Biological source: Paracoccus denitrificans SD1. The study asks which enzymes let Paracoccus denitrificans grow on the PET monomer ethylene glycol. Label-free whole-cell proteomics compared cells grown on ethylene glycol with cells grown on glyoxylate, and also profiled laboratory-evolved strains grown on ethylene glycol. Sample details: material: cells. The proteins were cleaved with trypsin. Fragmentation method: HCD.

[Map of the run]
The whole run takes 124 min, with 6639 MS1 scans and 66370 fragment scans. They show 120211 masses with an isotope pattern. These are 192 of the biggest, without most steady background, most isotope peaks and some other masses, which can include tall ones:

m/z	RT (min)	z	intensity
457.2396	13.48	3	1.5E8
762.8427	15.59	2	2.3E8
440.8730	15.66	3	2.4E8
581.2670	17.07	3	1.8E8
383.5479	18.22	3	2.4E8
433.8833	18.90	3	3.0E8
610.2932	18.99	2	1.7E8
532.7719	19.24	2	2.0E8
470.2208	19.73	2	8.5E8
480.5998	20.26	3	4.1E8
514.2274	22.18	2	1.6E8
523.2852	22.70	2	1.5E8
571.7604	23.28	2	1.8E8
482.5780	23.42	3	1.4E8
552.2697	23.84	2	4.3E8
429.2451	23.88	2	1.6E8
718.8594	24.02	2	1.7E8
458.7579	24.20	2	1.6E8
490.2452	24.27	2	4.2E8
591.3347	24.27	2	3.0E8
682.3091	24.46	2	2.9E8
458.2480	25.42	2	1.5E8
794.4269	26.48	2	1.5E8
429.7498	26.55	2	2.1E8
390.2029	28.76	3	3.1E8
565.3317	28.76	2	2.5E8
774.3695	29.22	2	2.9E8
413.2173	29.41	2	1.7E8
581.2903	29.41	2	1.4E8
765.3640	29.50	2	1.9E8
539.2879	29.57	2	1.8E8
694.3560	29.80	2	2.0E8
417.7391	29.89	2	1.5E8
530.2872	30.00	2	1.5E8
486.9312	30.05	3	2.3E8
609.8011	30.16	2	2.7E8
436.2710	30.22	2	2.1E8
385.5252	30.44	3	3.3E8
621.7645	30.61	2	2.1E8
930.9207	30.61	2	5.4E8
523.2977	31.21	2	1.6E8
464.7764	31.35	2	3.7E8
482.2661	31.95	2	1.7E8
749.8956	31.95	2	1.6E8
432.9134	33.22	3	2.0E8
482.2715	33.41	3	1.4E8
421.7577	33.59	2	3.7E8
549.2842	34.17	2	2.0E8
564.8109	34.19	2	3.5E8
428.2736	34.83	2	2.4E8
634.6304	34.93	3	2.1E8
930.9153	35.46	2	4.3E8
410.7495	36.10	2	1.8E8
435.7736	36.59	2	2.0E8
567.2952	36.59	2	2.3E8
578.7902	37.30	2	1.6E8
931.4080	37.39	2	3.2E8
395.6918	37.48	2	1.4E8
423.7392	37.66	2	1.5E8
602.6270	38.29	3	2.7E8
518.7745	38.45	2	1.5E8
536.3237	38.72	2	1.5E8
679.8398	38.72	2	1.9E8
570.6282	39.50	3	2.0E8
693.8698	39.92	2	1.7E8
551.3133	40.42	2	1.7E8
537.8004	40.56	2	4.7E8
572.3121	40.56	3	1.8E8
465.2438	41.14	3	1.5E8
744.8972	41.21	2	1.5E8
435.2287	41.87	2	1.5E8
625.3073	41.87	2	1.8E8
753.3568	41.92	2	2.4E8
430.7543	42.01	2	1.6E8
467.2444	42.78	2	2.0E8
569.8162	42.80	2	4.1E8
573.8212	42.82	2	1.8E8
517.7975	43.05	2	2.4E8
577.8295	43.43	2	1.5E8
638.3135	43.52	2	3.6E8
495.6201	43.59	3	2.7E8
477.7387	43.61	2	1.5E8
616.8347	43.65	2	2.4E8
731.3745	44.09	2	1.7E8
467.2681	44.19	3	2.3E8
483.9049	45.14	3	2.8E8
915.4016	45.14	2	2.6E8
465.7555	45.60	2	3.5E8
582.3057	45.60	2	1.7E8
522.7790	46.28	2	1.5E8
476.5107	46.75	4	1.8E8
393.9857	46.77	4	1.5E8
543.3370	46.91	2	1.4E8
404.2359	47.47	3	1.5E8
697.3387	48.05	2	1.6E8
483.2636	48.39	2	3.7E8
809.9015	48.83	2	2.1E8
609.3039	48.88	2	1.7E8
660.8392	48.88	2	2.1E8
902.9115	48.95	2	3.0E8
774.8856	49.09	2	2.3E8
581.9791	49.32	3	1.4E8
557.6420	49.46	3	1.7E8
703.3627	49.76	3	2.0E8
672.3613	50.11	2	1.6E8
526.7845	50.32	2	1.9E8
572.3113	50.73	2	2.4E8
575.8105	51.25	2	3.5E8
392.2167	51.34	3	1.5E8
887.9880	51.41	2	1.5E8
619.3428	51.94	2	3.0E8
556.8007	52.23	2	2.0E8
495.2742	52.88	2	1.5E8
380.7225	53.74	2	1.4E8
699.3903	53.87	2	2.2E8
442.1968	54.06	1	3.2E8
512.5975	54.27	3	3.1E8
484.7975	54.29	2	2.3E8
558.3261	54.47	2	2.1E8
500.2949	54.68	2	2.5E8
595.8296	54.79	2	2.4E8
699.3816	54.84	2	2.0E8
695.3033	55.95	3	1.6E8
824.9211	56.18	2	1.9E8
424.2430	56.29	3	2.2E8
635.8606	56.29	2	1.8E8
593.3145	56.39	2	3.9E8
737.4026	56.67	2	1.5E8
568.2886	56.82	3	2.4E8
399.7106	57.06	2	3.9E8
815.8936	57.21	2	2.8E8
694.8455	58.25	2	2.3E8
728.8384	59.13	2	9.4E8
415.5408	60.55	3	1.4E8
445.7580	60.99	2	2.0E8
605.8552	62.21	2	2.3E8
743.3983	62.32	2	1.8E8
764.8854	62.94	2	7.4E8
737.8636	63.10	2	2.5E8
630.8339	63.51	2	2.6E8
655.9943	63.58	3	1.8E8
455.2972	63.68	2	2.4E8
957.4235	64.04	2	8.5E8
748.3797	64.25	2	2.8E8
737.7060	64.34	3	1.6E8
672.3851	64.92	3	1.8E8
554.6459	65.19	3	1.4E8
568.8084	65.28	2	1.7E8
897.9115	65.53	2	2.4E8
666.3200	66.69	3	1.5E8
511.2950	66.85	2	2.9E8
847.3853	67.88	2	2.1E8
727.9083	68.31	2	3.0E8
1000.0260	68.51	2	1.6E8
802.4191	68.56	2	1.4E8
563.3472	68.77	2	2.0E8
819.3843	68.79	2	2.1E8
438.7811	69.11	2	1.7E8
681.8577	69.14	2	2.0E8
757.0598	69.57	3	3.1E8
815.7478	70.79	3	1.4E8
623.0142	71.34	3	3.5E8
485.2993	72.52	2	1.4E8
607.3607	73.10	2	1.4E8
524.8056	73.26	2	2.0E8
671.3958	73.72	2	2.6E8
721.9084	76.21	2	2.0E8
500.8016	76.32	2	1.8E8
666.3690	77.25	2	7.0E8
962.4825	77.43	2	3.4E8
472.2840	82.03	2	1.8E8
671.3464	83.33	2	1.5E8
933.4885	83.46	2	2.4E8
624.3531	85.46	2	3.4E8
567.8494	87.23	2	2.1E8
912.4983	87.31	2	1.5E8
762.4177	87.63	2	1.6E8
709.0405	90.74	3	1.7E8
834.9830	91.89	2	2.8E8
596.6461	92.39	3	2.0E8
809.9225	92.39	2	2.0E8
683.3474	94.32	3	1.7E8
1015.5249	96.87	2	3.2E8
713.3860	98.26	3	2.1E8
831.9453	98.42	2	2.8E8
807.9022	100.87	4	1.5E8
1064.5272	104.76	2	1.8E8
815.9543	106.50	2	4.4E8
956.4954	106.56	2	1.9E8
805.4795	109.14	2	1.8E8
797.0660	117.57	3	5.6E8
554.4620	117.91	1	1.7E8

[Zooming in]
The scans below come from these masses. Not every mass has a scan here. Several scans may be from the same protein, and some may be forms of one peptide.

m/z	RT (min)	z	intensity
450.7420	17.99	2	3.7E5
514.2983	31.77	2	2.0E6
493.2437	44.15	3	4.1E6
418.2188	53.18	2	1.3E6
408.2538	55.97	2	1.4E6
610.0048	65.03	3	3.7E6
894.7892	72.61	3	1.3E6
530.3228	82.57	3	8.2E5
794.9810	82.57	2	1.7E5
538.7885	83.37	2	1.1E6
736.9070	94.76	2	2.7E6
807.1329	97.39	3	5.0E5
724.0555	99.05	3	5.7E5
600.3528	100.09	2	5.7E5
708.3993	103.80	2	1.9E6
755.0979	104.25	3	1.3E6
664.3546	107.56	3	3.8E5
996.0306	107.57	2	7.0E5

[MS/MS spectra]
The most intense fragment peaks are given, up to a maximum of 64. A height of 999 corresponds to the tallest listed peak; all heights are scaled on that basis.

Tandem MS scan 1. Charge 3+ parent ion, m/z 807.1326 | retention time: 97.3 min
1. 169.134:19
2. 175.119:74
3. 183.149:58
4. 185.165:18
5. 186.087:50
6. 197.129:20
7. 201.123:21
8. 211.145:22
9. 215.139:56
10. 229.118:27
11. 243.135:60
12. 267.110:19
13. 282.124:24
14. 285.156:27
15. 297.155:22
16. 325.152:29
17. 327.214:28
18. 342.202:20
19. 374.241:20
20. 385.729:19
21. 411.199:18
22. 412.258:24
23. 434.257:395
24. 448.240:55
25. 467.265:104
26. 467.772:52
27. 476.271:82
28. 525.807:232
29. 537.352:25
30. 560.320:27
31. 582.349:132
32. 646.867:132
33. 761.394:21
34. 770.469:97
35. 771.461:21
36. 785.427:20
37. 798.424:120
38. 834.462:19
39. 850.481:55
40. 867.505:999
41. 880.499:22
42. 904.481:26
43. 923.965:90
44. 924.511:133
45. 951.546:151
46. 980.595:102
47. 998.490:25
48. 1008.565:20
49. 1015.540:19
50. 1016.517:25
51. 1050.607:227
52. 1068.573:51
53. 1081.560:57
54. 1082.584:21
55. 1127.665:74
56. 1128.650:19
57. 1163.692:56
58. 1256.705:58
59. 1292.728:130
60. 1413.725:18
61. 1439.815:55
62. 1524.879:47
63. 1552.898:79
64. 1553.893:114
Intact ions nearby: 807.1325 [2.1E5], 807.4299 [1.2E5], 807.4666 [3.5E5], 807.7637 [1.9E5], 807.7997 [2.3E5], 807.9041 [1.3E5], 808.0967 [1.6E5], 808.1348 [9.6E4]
Ranked matches:
  RGIPIQGGTAVIEFLPPITVGQR (prob. 99%)
Annotation: 175.119 -> y1, 183.149 -> int IP-CO, 186.087 -> int QG, 197.129 -> int IT-H2O, 201.123 -> int TV, 211.145 -> int IP, 215.139 -> int IT, 243.135 -> int IE, 285.156 -> int VGQ, 327.214 -> b3, 342.202 -> int VIE, 385.729 -> y7++, 434.257 -> y8++, 467.265 -> b10-H2O++, 476.271 -> b10++, 525.807 -> b11++, 537.352 -> b5, 560.320 -> y5, 582.349 -> b12++, 646.867 -> b13++, 850.481 -> y8-NH3, 867.505 -> y8, 880.499 -> b9, 951.546 -> b10, 980.595 -> y9, 1050.607 -> b11, 1127.665 -> y10, 1163.692 -> b12, 1256.705 -> y11, 1292.728 -> b13, 1439.815 -> b14, 1552.898 -> b15, 1553.893 -> b15 isotope

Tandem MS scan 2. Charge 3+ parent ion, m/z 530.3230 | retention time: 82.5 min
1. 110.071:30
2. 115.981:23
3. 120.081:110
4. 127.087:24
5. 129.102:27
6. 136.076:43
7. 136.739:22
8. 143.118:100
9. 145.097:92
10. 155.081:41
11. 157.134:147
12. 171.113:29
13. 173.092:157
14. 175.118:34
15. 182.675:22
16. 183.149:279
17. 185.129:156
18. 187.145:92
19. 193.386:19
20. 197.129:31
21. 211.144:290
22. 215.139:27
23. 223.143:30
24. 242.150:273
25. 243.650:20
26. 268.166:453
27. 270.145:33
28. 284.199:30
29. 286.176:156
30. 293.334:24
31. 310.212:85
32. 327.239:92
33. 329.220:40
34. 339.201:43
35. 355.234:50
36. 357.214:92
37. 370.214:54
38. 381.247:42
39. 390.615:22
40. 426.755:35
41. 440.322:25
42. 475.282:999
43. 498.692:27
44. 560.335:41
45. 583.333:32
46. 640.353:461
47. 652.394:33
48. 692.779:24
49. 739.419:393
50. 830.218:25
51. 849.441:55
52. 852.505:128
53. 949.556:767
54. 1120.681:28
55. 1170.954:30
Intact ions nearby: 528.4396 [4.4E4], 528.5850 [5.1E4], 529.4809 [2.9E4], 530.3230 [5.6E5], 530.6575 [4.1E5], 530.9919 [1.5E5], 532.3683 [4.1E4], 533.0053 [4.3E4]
Ranked matches:
  ATLALGLPLVGSHLAR (prob. 99%)
Annotation: 110.071 -> H immonium, 143.118 -> int LG-CO, 145.097 -> a2, 155.081 -> b2-H2O, 157.134 -> int LA-CO, 171.113 -> int LG, 173.092 -> b2, 175.118 -> y1, 183.149 -> int LP-CO, 185.129 -> int LA, 187.145 -> int TL-CO, 197.129 -> int TL-H2O, 211.144 -> int LP, 215.139 -> int TL, 242.150 -> int ALG, 268.166 -> b3-H2O, 284.199 -> int LGL, 286.176 -> b3, 310.212 -> int PLV, 329.220 -> a4, 339.201 -> b4-H2O, 355.234 -> int LALG, 357.214 -> b4, 370.214 -> y7++, 381.247 -> int LGLP, 426.755 -> y8++, 475.282 -> y9++, 560.335 -> y11++, 583.333 -> y5, 640.353 -> y6, 652.394 -> y13++, 739.419 -> y7, 852.505 -> y8, 949.556 -> y9

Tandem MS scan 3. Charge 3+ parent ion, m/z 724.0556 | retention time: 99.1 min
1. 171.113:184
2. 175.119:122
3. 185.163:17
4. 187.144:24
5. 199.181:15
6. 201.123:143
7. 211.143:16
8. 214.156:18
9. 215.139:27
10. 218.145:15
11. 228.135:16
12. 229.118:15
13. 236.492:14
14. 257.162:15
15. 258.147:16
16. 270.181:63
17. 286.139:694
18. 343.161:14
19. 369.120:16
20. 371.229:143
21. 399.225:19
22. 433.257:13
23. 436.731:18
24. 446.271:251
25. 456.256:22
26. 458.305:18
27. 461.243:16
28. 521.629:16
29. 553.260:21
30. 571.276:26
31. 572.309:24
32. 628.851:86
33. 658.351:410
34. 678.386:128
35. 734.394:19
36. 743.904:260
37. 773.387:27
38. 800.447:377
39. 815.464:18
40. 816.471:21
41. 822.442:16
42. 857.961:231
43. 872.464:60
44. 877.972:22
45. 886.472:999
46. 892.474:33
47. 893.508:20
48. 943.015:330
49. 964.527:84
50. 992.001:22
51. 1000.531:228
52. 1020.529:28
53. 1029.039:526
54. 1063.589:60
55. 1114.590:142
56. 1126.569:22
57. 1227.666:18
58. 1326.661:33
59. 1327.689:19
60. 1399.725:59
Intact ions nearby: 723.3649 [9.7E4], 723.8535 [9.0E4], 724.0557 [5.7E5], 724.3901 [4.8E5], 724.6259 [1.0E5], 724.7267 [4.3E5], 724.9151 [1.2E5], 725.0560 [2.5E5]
Ranked matches:
  LGDLGDLMVLTLRDPDTAVR (prob. 99%)
Annotation: 171.113 -> b2, 175.119 -> y1, 187.144 -> int LT-CO, 201.123 -> int DL-CO, 215.139 -> int LT, 229.118 -> int DL, 257.162 -> y2-NH3, 258.147 -> a3, 286.139 -> b3, 343.161 -> int GDLG, 371.229 -> a4, 399.225 -> b4, 446.271 -> y4, 553.260 -> b6-H2O, 571.276 -> b6, 572.309 -> y10++, 628.851 -> y11++, 658.351 -> y6, 678.386 -> y12++, 743.904 -> y13++, 800.447 -> y14++, 857.961 -> y15++, 886.472 -> y16++, 943.015 -> y17++, 1000.531 -> y18++, 1020.529 -> y19-NH3++, 1029.039 -> y19++

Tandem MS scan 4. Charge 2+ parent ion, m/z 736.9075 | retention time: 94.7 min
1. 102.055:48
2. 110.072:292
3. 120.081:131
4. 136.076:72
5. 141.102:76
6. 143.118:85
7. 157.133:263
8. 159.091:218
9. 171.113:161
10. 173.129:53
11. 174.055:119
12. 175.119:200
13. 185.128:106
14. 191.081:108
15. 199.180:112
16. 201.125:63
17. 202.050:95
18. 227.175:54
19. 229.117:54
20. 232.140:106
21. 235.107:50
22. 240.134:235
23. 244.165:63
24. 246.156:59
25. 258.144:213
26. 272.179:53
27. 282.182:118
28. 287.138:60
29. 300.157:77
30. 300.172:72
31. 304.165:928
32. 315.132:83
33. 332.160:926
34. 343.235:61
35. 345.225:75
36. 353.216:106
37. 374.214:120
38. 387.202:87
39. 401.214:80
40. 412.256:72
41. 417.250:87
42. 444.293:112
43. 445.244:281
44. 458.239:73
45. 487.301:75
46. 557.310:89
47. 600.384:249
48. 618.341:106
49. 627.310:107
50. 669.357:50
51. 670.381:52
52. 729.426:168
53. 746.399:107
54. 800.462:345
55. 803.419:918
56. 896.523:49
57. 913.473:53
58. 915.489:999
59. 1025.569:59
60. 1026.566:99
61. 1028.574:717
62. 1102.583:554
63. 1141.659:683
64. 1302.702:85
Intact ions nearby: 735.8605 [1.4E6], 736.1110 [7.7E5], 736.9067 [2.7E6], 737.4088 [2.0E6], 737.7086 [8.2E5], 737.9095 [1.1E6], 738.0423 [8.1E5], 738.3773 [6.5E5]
Ranked matches:
  VASLWLGQMLGAAR (prob. 99%)
Annotation: 143.118 -> a2, 159.091 -> W immonium, 171.113 -> b2, 175.119 -> y1, 240.134 -> b3-H2O, 246.156 -> y2, 258.144 -> b3, 353.216 -> b4-H2O, 374.214 -> y4, 387.202 -> int SLW, 458.239 -> int ASLW, 487.301 -> y5, 557.310 -> b5, 618.341 -> y6, 746.399 -> y7, 803.419 -> y8, 1102.583 -> y10, 1302.702 -> y12

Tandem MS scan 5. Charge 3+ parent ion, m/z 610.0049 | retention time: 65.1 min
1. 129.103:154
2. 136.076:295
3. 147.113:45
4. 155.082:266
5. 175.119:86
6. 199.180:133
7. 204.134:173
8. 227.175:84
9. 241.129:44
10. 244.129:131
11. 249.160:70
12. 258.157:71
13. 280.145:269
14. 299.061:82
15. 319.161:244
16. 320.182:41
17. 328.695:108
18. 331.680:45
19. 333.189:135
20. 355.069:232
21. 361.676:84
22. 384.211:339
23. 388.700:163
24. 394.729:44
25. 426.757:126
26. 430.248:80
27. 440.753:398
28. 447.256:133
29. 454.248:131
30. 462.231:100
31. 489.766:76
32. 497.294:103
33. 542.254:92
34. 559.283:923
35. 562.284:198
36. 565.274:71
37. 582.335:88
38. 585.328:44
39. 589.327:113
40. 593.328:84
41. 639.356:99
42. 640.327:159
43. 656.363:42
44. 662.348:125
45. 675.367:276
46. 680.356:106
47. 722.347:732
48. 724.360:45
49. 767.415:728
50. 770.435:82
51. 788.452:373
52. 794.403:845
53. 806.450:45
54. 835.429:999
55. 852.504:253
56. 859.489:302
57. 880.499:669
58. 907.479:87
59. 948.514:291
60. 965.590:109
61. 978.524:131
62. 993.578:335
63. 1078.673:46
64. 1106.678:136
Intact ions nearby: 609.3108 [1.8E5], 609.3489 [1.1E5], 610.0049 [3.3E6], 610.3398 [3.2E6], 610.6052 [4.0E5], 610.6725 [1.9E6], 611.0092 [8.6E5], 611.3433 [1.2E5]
Ranked matches:
  TRPGGLGQLIIYPEGTR (prob. 99%)
Annotation: 136.076 -> Y immonium, 155.082 -> int PG, 175.119 -> y1, 199.180 -> int LI-CO, 227.175 -> int LI, 241.129 -> b2-NH3, 258.157 -> b2, 280.145 -> y5++, 320.182 -> b7++, 333.189 -> y3, 361.676 -> y6++, 384.211 -> b8++, 440.753 -> b9++, 462.231 -> y4, 497.294 -> b10++, 542.254 -> y5-NH3, 559.283 -> y5, 582.335 -> b6, 639.356 -> b7, 722.347 -> y6, 767.415 -> b8, 835.429 -> y7, 852.504 -> a9, 880.499 -> b9, 948.514 -> y8, 965.590 -> a10, 993.578 -> b10

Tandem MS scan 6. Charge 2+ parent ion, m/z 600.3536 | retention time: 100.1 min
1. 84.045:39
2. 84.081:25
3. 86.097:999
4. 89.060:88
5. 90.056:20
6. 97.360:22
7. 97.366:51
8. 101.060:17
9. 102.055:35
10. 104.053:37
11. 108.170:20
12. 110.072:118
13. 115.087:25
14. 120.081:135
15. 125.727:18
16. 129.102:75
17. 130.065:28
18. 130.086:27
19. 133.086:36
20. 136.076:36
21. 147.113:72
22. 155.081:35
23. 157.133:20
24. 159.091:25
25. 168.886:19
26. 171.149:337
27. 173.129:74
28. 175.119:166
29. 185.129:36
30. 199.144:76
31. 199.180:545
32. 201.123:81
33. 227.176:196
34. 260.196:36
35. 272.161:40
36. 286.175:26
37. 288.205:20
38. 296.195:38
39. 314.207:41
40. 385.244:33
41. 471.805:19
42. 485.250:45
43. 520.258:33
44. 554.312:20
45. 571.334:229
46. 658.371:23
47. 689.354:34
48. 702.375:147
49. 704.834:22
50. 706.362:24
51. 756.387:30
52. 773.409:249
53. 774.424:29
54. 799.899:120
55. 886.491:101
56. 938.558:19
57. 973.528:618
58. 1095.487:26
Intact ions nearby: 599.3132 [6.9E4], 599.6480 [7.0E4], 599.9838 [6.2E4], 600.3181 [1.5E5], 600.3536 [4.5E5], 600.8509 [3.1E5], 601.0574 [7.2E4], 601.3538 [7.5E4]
Ranked matches:
  ILSLAMPWLR (prob. 99%)
Annotation: 86.097 -> L/I immonium, 104.053 -> M immonium, 157.133 -> int LA-CO, 159.091 -> W immonium, 173.129 -> int LS-CO, 175.119 -> y1, 185.129 -> int LA, 199.180 -> a2, 201.123 -> int LS, 227.176 -> b2, 272.161 -> int SLA, 288.205 -> y2, 296.195 -> b3-H2O, 314.207 -> b3, 385.244 -> int LSLA, 554.312 -> y4-NH3, 571.334 -> y4, 702.375 -> y5, 756.387 -> y6-NH3, 773.409 -> y6, 886.491 -> y7, 973.528 -> y8

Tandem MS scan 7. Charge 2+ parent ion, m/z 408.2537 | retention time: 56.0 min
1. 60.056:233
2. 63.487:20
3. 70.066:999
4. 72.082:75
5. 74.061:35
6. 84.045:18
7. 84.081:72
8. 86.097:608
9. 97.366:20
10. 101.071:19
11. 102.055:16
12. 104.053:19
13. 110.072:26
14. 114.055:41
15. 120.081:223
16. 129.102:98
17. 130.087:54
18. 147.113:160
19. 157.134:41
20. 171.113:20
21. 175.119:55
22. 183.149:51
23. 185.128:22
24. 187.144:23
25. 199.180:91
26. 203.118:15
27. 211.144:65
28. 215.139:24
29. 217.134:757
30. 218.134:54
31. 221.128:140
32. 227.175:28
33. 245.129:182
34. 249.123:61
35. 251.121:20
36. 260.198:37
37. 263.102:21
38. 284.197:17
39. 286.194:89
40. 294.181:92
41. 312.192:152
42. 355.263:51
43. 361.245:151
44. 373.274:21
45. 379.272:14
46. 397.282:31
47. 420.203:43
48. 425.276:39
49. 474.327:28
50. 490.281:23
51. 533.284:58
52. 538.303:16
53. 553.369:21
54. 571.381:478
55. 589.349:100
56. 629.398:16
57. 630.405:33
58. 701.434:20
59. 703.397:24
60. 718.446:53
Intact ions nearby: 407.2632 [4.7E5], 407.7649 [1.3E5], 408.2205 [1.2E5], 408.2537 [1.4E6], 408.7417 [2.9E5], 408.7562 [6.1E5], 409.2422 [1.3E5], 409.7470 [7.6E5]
Ranked matches:
  PFPITIK (prob. 99%)
Annotation: 70.066 -> P immonium, 74.061 -> T immonium, 84.081 -> K-NH3 immonium, 86.097 -> L/I immonium, 120.081 -> F immonium, 129.102 -> y1-H2O, 130.087 -> y1-NH3, 147.113 -> y1, 183.149 -> int PI-CO, 187.144 -> int IT-CO, 211.144 -> int PI, 215.139 -> int IT, 217.134 -> a2, 218.134 -> a2 isotope, 245.129 -> b2, 260.198 -> y2, 286.194 -> y5++, 294.181 -> int PIT-H2O, 312.192 -> int PIT, 361.245 -> y3, 425.276 -> int PITI, 474.327 -> y4, 538.303 -> b5-H2O, 553.369 -> y5-H2O, 571.381 -> y5, 718.446 -> y6

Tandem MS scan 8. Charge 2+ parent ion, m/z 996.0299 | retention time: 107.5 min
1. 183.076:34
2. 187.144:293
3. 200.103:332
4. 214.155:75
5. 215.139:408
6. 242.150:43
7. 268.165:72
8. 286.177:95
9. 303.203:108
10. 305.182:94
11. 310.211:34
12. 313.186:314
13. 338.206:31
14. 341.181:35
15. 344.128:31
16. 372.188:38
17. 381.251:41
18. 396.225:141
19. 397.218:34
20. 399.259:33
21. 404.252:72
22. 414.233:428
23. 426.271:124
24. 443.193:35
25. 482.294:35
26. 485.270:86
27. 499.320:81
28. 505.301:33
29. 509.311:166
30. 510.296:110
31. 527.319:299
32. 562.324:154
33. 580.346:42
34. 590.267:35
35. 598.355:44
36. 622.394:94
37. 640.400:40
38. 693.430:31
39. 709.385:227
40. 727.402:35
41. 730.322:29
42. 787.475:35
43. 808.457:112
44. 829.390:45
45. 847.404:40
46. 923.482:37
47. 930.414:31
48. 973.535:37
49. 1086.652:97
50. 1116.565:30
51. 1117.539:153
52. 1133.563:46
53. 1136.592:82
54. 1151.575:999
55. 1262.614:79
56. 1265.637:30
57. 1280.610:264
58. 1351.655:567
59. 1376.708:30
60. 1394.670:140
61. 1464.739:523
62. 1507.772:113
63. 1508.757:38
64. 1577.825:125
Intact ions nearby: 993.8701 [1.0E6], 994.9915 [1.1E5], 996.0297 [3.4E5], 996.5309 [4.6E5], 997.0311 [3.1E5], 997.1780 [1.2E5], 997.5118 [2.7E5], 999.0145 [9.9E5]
Ranked matches:
  TIAQIIAEPMDVFGTVTGK (prob. 99%)
Annotation: 187.144 -> a2, 200.103 -> int AQ, 214.155 -> int QI-CO, 215.139 -> b2, 242.150 -> int QI, 268.165 -> b3-H2O, 286.177 -> b3, 305.182 -> y3, 313.186 -> int IAQ, 344.128 -> int PMD, 396.225 -> b4-H2O, 404.252 -> y4, 414.233 -> b4, 426.271 -> int IAQI, 443.193 -> int PMDV, 499.320 -> a5, 505.301 -> y5, 509.311 -> b5-H2O, 510.296 -> b5-NH3, 527.319 -> b5, 562.324 -> y6, 590.267 -> int PMDVF, 622.394 -> b6-H2O, 640.400 -> b6, 693.430 -> b7-H2O, 709.385 -> y7, 808.457 -> y8, 923.482 -> y9, 1133.563 -> y11-H2O, 1151.575 -> y11, 1262.614 -> y12-H2O, 1265.637 -> b12-NH3, 1280.610 -> y12, 1351.655 -> y13, 1464.739 -> y14, 1577.825 -> y15

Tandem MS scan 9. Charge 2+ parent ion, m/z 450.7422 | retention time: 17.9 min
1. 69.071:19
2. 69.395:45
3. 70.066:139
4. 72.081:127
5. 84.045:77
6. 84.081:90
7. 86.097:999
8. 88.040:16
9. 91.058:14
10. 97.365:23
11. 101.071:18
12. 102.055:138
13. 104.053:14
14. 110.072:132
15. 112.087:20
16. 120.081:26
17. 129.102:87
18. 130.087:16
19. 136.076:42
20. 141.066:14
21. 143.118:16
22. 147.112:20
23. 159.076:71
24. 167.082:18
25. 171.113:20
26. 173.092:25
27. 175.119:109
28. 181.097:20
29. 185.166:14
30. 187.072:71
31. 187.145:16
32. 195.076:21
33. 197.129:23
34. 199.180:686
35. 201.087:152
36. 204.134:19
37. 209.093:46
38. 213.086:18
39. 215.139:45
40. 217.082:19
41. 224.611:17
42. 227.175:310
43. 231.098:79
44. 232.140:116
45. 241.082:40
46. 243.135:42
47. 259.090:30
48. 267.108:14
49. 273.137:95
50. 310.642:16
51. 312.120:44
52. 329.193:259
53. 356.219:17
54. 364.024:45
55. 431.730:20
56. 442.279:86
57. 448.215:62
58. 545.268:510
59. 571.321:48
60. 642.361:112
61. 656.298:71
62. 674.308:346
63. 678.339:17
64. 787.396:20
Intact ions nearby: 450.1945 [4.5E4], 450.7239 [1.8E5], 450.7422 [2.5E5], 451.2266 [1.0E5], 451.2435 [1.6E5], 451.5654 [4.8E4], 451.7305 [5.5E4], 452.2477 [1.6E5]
Ranked matches:
  LIEPSEGR (prob. 99%)
Annotation: 70.066 -> P immonium, 84.045 -> E-H2O immonium, 86.097 -> L/I immonium, 102.055 -> E immonium, 112.087 -> R-NH3 immonium, 159.076 -> int EG-CO, 175.119 -> y1, 187.072 -> int EG, 199.180 -> a2, 215.139 -> int IE-CO, 217.082 -> int SE, 224.611 -> y4++, 227.175 -> b2, 232.140 -> y2, 243.135 -> int IE, 273.137 -> y5++, 356.219 -> b3, 448.215 -> y4, 545.268 -> y5, 656.298 -> y6-H2O, 674.308 -> y6, 787.396 -> y7
Likely interfering peptide: EEAEIPGR [z=2] - 259.090 -> b2, 329.193 -> y3, 442.279 -> y4, 571.321 -> y5, 642.361 -> y6

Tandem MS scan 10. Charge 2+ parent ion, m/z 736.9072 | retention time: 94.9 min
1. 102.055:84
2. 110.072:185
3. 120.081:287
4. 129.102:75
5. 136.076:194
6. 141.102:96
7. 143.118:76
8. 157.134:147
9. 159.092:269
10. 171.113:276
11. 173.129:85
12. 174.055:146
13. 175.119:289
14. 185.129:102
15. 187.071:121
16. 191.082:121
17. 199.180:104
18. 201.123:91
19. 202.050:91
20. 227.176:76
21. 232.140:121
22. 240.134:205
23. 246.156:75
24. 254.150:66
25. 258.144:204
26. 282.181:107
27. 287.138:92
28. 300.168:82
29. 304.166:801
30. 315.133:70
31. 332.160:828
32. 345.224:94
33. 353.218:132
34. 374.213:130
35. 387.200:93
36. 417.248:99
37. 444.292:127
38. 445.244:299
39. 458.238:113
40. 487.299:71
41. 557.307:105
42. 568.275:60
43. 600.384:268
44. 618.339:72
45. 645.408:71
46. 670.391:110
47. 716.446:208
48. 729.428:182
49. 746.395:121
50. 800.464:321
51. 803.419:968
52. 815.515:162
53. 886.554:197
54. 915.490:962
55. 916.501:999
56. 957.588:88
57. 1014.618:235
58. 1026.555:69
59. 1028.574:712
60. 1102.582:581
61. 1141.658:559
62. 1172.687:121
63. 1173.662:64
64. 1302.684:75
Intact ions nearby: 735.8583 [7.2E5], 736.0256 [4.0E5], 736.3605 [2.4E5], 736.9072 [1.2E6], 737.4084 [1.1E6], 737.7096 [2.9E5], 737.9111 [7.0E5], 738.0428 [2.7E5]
The same precursor as scan 4 and at about the same time. The peaks in common include that scan's y2, y4, y5, y6, y7, y8, y10 and y12.
Ranked matches:
  VASLWLGQMLGAAR (prob. 99%)
Annotation: 143.118 -> a2, 159.092 -> W immonium, 171.113 -> b2, 175.119 -> y1, 240.134 -> b3-H2O, 246.156 -> y2, 258.144 -> b3, 300.168 -> y3-NH3, 353.218 -> b4-H2O, 374.213 -> y4, 387.200 -> int SLW, 458.238 -> int ASLW, 487.299 -> y5, 557.307 -> b5, 618.339 -> y6, 670.391 -> b6, 746.395 -> y7, 803.419 -> y8, 916.501 -> y9, 1102.582 -> y10, 1302.684 -> y12
Likely interfering peptide: LGEGTGAAVALMILR [z=2] - 645.408 -> y5, 716.446 -> y6, 815.515 -> y7, 886.554 -> y8, 957.588 -> y9, 1014.618 -> y10, 1172.687 -> y12

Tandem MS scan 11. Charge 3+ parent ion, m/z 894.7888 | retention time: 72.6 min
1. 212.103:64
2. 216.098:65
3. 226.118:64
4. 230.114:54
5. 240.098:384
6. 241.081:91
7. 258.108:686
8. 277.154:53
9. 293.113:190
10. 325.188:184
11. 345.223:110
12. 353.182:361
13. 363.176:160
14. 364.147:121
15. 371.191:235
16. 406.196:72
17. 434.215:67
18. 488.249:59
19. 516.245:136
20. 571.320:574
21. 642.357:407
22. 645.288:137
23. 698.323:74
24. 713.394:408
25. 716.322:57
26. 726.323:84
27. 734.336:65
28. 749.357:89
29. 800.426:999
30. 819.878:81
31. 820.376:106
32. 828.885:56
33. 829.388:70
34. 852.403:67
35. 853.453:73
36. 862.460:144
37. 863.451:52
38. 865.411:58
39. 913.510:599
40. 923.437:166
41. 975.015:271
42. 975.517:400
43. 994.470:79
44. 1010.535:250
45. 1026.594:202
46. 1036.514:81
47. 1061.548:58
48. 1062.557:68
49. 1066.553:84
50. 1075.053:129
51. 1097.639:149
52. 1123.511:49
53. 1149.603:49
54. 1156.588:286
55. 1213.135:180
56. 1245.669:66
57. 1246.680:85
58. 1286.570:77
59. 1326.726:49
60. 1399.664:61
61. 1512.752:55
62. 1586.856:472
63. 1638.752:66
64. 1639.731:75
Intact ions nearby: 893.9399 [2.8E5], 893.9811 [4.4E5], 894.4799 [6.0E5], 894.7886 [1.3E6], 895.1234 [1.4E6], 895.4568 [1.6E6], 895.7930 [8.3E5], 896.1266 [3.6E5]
Ranked matches:
  EQIYEAPQHPYTQALLSAAPEIGR (prob. 99%)
Annotation: 226.118 -> int PQ, 230.114 -> a2, 240.098 -> b2-H2O, 241.081 -> b2-NH3, 258.108 -> b2, 277.154 -> int IY, 293.113 -> int YE, 345.223 -> y3, 353.182 -> b3-H2O, 363.176 -> int PQH, 371.191 -> b3, 406.196 -> int IYE, 434.215 -> int APQH, 516.245 -> b4-H2O, 571.320 -> y5, 642.357 -> y6, 645.288 -> b5-H2O, 713.394 -> y7, 716.322 -> b6-H2O, 734.336 -> b6, 800.426 -> y8, 819.878 -> b14-H2O++, 820.376 -> b14-NH3++, 828.885 -> b14++, 829.388 -> b14++ isotope, 853.453 -> y16-H2O++, 862.460 -> y16++, 913.510 -> y9, 975.015 -> y18++, 975.517 -> y18++ isotope, 1010.535 -> y19++, 1026.594 -> y10, 1075.053 -> y20++, 1097.639 -> y11, 1156.588 -> y21++, 1213.135 -> y22++, 1326.726 -> y13, 1586.856 -> y15, 1638.752 -> b14-H2O, 1639.731 -> b14-NH3

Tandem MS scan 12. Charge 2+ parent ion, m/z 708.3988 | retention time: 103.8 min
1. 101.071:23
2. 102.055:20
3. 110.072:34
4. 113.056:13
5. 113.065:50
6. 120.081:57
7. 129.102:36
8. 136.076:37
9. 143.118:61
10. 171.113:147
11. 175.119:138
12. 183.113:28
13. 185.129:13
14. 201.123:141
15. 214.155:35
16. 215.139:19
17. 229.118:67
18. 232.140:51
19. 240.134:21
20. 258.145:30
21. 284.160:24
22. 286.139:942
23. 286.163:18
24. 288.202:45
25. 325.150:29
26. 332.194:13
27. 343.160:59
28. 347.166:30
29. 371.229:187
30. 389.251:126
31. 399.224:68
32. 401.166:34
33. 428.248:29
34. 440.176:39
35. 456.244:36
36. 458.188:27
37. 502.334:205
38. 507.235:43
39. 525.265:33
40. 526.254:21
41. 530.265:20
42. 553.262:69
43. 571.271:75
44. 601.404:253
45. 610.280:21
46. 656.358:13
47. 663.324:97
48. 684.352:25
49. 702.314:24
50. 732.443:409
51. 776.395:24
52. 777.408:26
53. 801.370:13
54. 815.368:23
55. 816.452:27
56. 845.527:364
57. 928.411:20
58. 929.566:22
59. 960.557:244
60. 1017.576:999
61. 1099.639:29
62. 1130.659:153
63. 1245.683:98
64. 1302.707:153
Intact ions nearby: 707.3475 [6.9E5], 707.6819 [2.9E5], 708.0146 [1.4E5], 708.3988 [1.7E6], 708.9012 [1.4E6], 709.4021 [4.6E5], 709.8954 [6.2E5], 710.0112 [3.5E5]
Relative to scan 3, this peptide measures about 754.36 Da lighter. The peaks in common include that scan's b2, b3, b4, b6 and y1.
Ranked matches:
  LGDLGDLMVLTLR (prob. 99%)
Annotation: 143.118 -> a2, 171.113 -> b2, 175.119 -> y1, 201.123 -> int DL-CO, 215.139 -> int LT, 229.118 -> int DL, 258.145 -> a3, 286.139 -> b3, 288.202 -> y2, 343.160 -> int GDLG, 371.229 -> a4, 389.251 -> y3, 399.224 -> b4, 401.166 -> int DLGD, 428.248 -> a5, 456.244 -> b5, 502.334 -> y4, 553.262 -> b6-H2O, 571.271 -> b6, 601.404 -> y5, 656.358 -> a7, 684.352 -> b7, 732.443 -> y6, 845.527 -> y7, 960.557 -> y8, 1017.576 -> y9, 1130.659 -> y10, 1245.683 -> y11, 1302.707 -> y12

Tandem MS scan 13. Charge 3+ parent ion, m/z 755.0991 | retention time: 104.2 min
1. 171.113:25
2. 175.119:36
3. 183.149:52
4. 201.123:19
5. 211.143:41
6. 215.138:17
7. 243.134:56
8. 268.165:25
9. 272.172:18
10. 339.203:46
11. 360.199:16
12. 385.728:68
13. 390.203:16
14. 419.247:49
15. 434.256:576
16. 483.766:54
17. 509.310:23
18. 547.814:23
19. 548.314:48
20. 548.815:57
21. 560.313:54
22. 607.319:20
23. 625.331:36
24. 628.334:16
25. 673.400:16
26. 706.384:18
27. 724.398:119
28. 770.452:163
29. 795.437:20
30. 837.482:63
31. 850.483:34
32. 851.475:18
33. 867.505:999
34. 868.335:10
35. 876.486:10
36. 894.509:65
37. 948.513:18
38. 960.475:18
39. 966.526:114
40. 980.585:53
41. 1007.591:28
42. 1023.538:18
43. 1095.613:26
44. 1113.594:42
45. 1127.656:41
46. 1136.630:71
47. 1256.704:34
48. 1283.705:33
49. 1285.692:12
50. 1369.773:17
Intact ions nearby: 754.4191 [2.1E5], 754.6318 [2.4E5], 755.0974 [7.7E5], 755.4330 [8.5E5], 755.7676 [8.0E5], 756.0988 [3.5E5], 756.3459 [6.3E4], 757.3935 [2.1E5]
Compared with scan 1, the neutral mass is about 156.10 Da lighter. The peaks in common include scan 1's y1, y5, y7++, y8, y8++, y9, y10 and y11. Moved by the same mass: scan 1's b3 to 171.113 (b2 here), b9 to 724.398 (b8 here), b10 to 795.437 (b9 here), b11 to 894.509 (b10 here), b12 to 1007.591 (b11 here).
Ranked matches:
  GIPIQGGTAVIEFLPPITVGQR (prob. 99%)
Annotation: 171.113 -> b2, 175.119 -> y1, 183.149 -> int IP-CO, 201.123 -> int TV, 211.143 -> int IP, 215.138 -> int IT, 243.134 -> int IE, 268.165 -> b3, 339.203 -> int PIQ, 360.199 -> y3, 385.728 -> y7++, 390.203 -> int IEF, 434.256 -> y8++, 509.310 -> b5, 548.314 -> b6-H2O, 560.313 -> y5, 673.400 -> y6, 706.384 -> b8-H2O, 724.398 -> b8, 770.452 -> y7, 795.437 -> b9, 850.483 -> y8-NH3, 867.505 -> y8, 876.486 -> b10-H2O, 894.509 -> b10, 980.585 -> y9, 1007.591 -> b11, 1127.656 -> y10, 1136.630 -> b12, 1256.704 -> y11, 1283.705 -> b13, 1369.773 -> y12

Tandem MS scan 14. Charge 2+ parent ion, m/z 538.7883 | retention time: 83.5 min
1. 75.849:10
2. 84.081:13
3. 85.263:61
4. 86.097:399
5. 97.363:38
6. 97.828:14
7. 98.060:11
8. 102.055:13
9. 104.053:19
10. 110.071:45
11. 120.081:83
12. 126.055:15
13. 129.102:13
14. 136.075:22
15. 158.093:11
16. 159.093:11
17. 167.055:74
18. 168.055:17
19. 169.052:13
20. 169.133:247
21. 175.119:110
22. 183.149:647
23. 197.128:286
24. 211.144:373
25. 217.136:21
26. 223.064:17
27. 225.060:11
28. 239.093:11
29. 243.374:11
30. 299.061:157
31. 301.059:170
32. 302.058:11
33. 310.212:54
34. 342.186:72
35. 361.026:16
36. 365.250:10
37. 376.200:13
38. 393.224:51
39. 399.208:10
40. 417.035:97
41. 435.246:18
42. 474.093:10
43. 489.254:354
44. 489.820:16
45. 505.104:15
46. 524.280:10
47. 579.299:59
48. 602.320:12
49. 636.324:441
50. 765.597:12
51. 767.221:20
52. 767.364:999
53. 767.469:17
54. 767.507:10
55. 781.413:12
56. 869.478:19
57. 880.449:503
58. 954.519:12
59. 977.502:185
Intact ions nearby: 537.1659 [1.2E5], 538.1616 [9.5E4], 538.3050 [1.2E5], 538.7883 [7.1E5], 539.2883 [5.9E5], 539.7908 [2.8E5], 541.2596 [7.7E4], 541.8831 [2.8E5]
Ranked matches:
  VPIMGWFAR (prob. 99%)
Annotation: 86.097 -> L/I immonium, 104.053 -> M immonium, 120.081 -> F immonium, 158.093 -> y1-NH3, 159.093 -> W immonium, 169.133 -> a2, 175.119 -> y1, 183.149 -> int PI-CO, 197.128 -> b2, 211.144 -> int PI, 310.212 -> b3, 342.186 -> int PIM, 376.200 -> y3-NH3, 393.224 -> y3, 399.208 -> int PIMG, 489.254 -> y8++, 579.299 -> y4, 636.324 -> y5, 767.364 -> y6, 880.449 -> y7, 977.502 -> y8

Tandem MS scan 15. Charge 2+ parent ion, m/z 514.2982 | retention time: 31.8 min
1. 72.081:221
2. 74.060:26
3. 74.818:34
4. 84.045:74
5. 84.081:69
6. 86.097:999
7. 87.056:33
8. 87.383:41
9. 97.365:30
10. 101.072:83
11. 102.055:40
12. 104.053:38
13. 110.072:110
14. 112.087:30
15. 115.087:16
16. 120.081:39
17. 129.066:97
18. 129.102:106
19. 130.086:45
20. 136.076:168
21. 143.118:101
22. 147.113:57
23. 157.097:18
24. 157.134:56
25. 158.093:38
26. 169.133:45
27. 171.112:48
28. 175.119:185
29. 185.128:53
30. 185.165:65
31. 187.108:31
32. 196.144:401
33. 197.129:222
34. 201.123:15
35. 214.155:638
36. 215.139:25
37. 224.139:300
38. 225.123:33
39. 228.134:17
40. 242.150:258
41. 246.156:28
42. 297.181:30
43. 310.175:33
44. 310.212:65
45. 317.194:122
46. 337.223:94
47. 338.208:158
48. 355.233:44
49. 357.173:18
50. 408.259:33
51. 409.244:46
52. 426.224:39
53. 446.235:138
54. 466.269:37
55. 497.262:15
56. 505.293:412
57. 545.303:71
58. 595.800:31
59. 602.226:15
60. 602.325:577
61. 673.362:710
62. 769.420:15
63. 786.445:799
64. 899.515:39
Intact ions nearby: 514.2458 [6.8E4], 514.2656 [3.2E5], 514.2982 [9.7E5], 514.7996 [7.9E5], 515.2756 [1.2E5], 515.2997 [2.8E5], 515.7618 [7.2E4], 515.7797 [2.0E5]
Ranked matches:
  QIIAGVEAAR (prob. 99%)
Annotation: 72.081 -> V immonium, 84.045 -> E-H2O immonium, 86.097 -> L/I immonium, 101.072 -> a1, 102.055 -> E immonium, 112.087 -> R-NH3 immonium, 129.066 -> int AG, 129.102 -> int GV-CO, 157.097 -> int GV, 157.134 -> int IA-CO, 158.093 -> y1-NH3, 175.119 -> y1, 185.128 -> int IA, 214.155 -> a2, 224.139 -> b2-H2O, 225.123 -> b2-NH3, 228.134 -> int AGV, 242.150 -> b2, 246.156 -> y2, 317.194 -> y3, 337.223 -> b3-H2O, 338.208 -> b3-NH3, 355.233 -> b3, 408.259 -> b4-H2O, 409.244 -> b4-NH3, 446.235 -> y4, 466.269 -> b5-NH3, 505.293 -> precursor-H2O++, 545.303 -> y5, 602.325 -> y6, 673.362 -> y7, 769.420 -> y8-NH3, 786.445 -> y8

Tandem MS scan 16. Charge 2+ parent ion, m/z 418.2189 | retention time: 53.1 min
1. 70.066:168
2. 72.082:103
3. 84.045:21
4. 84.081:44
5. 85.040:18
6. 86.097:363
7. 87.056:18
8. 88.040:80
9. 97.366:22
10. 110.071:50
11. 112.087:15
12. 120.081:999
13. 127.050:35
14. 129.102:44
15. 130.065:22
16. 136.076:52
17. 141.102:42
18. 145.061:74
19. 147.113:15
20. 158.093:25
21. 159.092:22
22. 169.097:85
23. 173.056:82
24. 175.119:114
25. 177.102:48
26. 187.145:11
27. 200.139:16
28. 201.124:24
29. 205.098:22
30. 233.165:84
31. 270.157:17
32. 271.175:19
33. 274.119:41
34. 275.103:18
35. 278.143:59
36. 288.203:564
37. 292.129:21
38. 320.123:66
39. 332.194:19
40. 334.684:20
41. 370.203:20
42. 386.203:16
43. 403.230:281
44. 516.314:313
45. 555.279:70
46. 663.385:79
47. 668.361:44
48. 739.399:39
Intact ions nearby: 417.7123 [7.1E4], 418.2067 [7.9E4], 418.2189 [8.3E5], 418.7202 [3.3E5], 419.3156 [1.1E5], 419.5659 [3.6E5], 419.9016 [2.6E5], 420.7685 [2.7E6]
Ranked matches: unidentified

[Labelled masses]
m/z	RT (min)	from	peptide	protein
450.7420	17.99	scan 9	LIEPSEGR	Oligopeptide/dipeptide ABC transporter, ATPase subunit (A1AYK5)
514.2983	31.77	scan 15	QIIAGVEAAR	1-acyl-sn-glycerol-3-phosphate acyltransferase (A1B3L3)
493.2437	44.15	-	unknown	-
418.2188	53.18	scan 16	unknown	-
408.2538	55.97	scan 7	PFPITIK	Oligopeptide/dipeptide ABC transporter, ATPase subunit (A1AYK5)
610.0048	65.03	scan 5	TRPGGLGQLIIYPEGTR	1-acyl-sn-glycerol-3-phosphate acyltransferase (A1B3L3)
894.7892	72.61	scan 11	EQIYEAPQHPYTQALLSAAPEIGR	Oligopeptide/dipeptide ABC transporter, ATPase subunit (A1AYK5)
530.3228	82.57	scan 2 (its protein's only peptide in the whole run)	ATLALGLPLVGSHLAR	Multidrug-efflux transporter (A1AZR8) (rests on one peptide)
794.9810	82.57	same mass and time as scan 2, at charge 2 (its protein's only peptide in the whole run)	ATLALGLPLVGSHLAR	Multidrug-efflux transporter (A1AZR8) (rests on one peptide)
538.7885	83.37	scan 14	VPIMGWFAR	1-acyl-sn-glycerol-3-phosphate acyltransferase (A1B3L3)
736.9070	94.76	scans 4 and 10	VASLWLGQMLGAAR	1-acyl-sn-glycerol-3-phosphate acyltransferase (A1B3L3)
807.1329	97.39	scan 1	RGIPIQGGTAVIEFLPPITVGQR	1-acyl-sn-glycerol-3-phosphate acyltransferase (A1B3L3)
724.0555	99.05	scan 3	LGDLGDLMVLTLRDPDTAVR	Yip1 domain-containing protein (A1B941)
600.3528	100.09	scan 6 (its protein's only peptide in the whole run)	ILSLAMPWLR	Glycerol-3-phosphate dehydrogenase (A1BAB3) (rests on one peptide)
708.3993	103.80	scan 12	LGDLGDLMVLTLR	Yip1 domain-containing protein (A1B941)
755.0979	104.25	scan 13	GIPIQGGTAVIEFLPPITVGQR	1-acyl-sn-glycerol-3-phosphate acyltransferase (A1B3L3)
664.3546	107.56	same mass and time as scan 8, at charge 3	TIAQIIAEPMDVFGTVTGK	Oligopeptide/dipeptide ABC transporter, ATPase subunit (A1AYK5)
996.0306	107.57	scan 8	TIAQIIAEPMDVFGTVTGK	Oligopeptide/dipeptide ABC transporter, ATPase subunit (A1AYK5)

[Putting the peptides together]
- Scans 1, 4, 5, 10, 13, 14 and 15: 6 peptides of 1-acyl-sn-glycerol-3-phosphate acyltransferase (Pden_2015, A1B3L3). These scans cover residues 49-62, 113-121, 139-165 and 203-225 of its 260 residues.
- Scans 3 and 12: 2 peptides of Yip1 domain-containing protein (Pden_3969, A1B941). These scans cover residues 3-22 of its 195 residues.
- Scans 7, 8, 9 and 11: 4 peptides of Oligopeptide/dipeptide ABC transporter, ATPase subunit (Pden_0235, A1AYK5). These scans cover residues 65-72, 111-129, 242-265 and 324-330 of its 337 residues.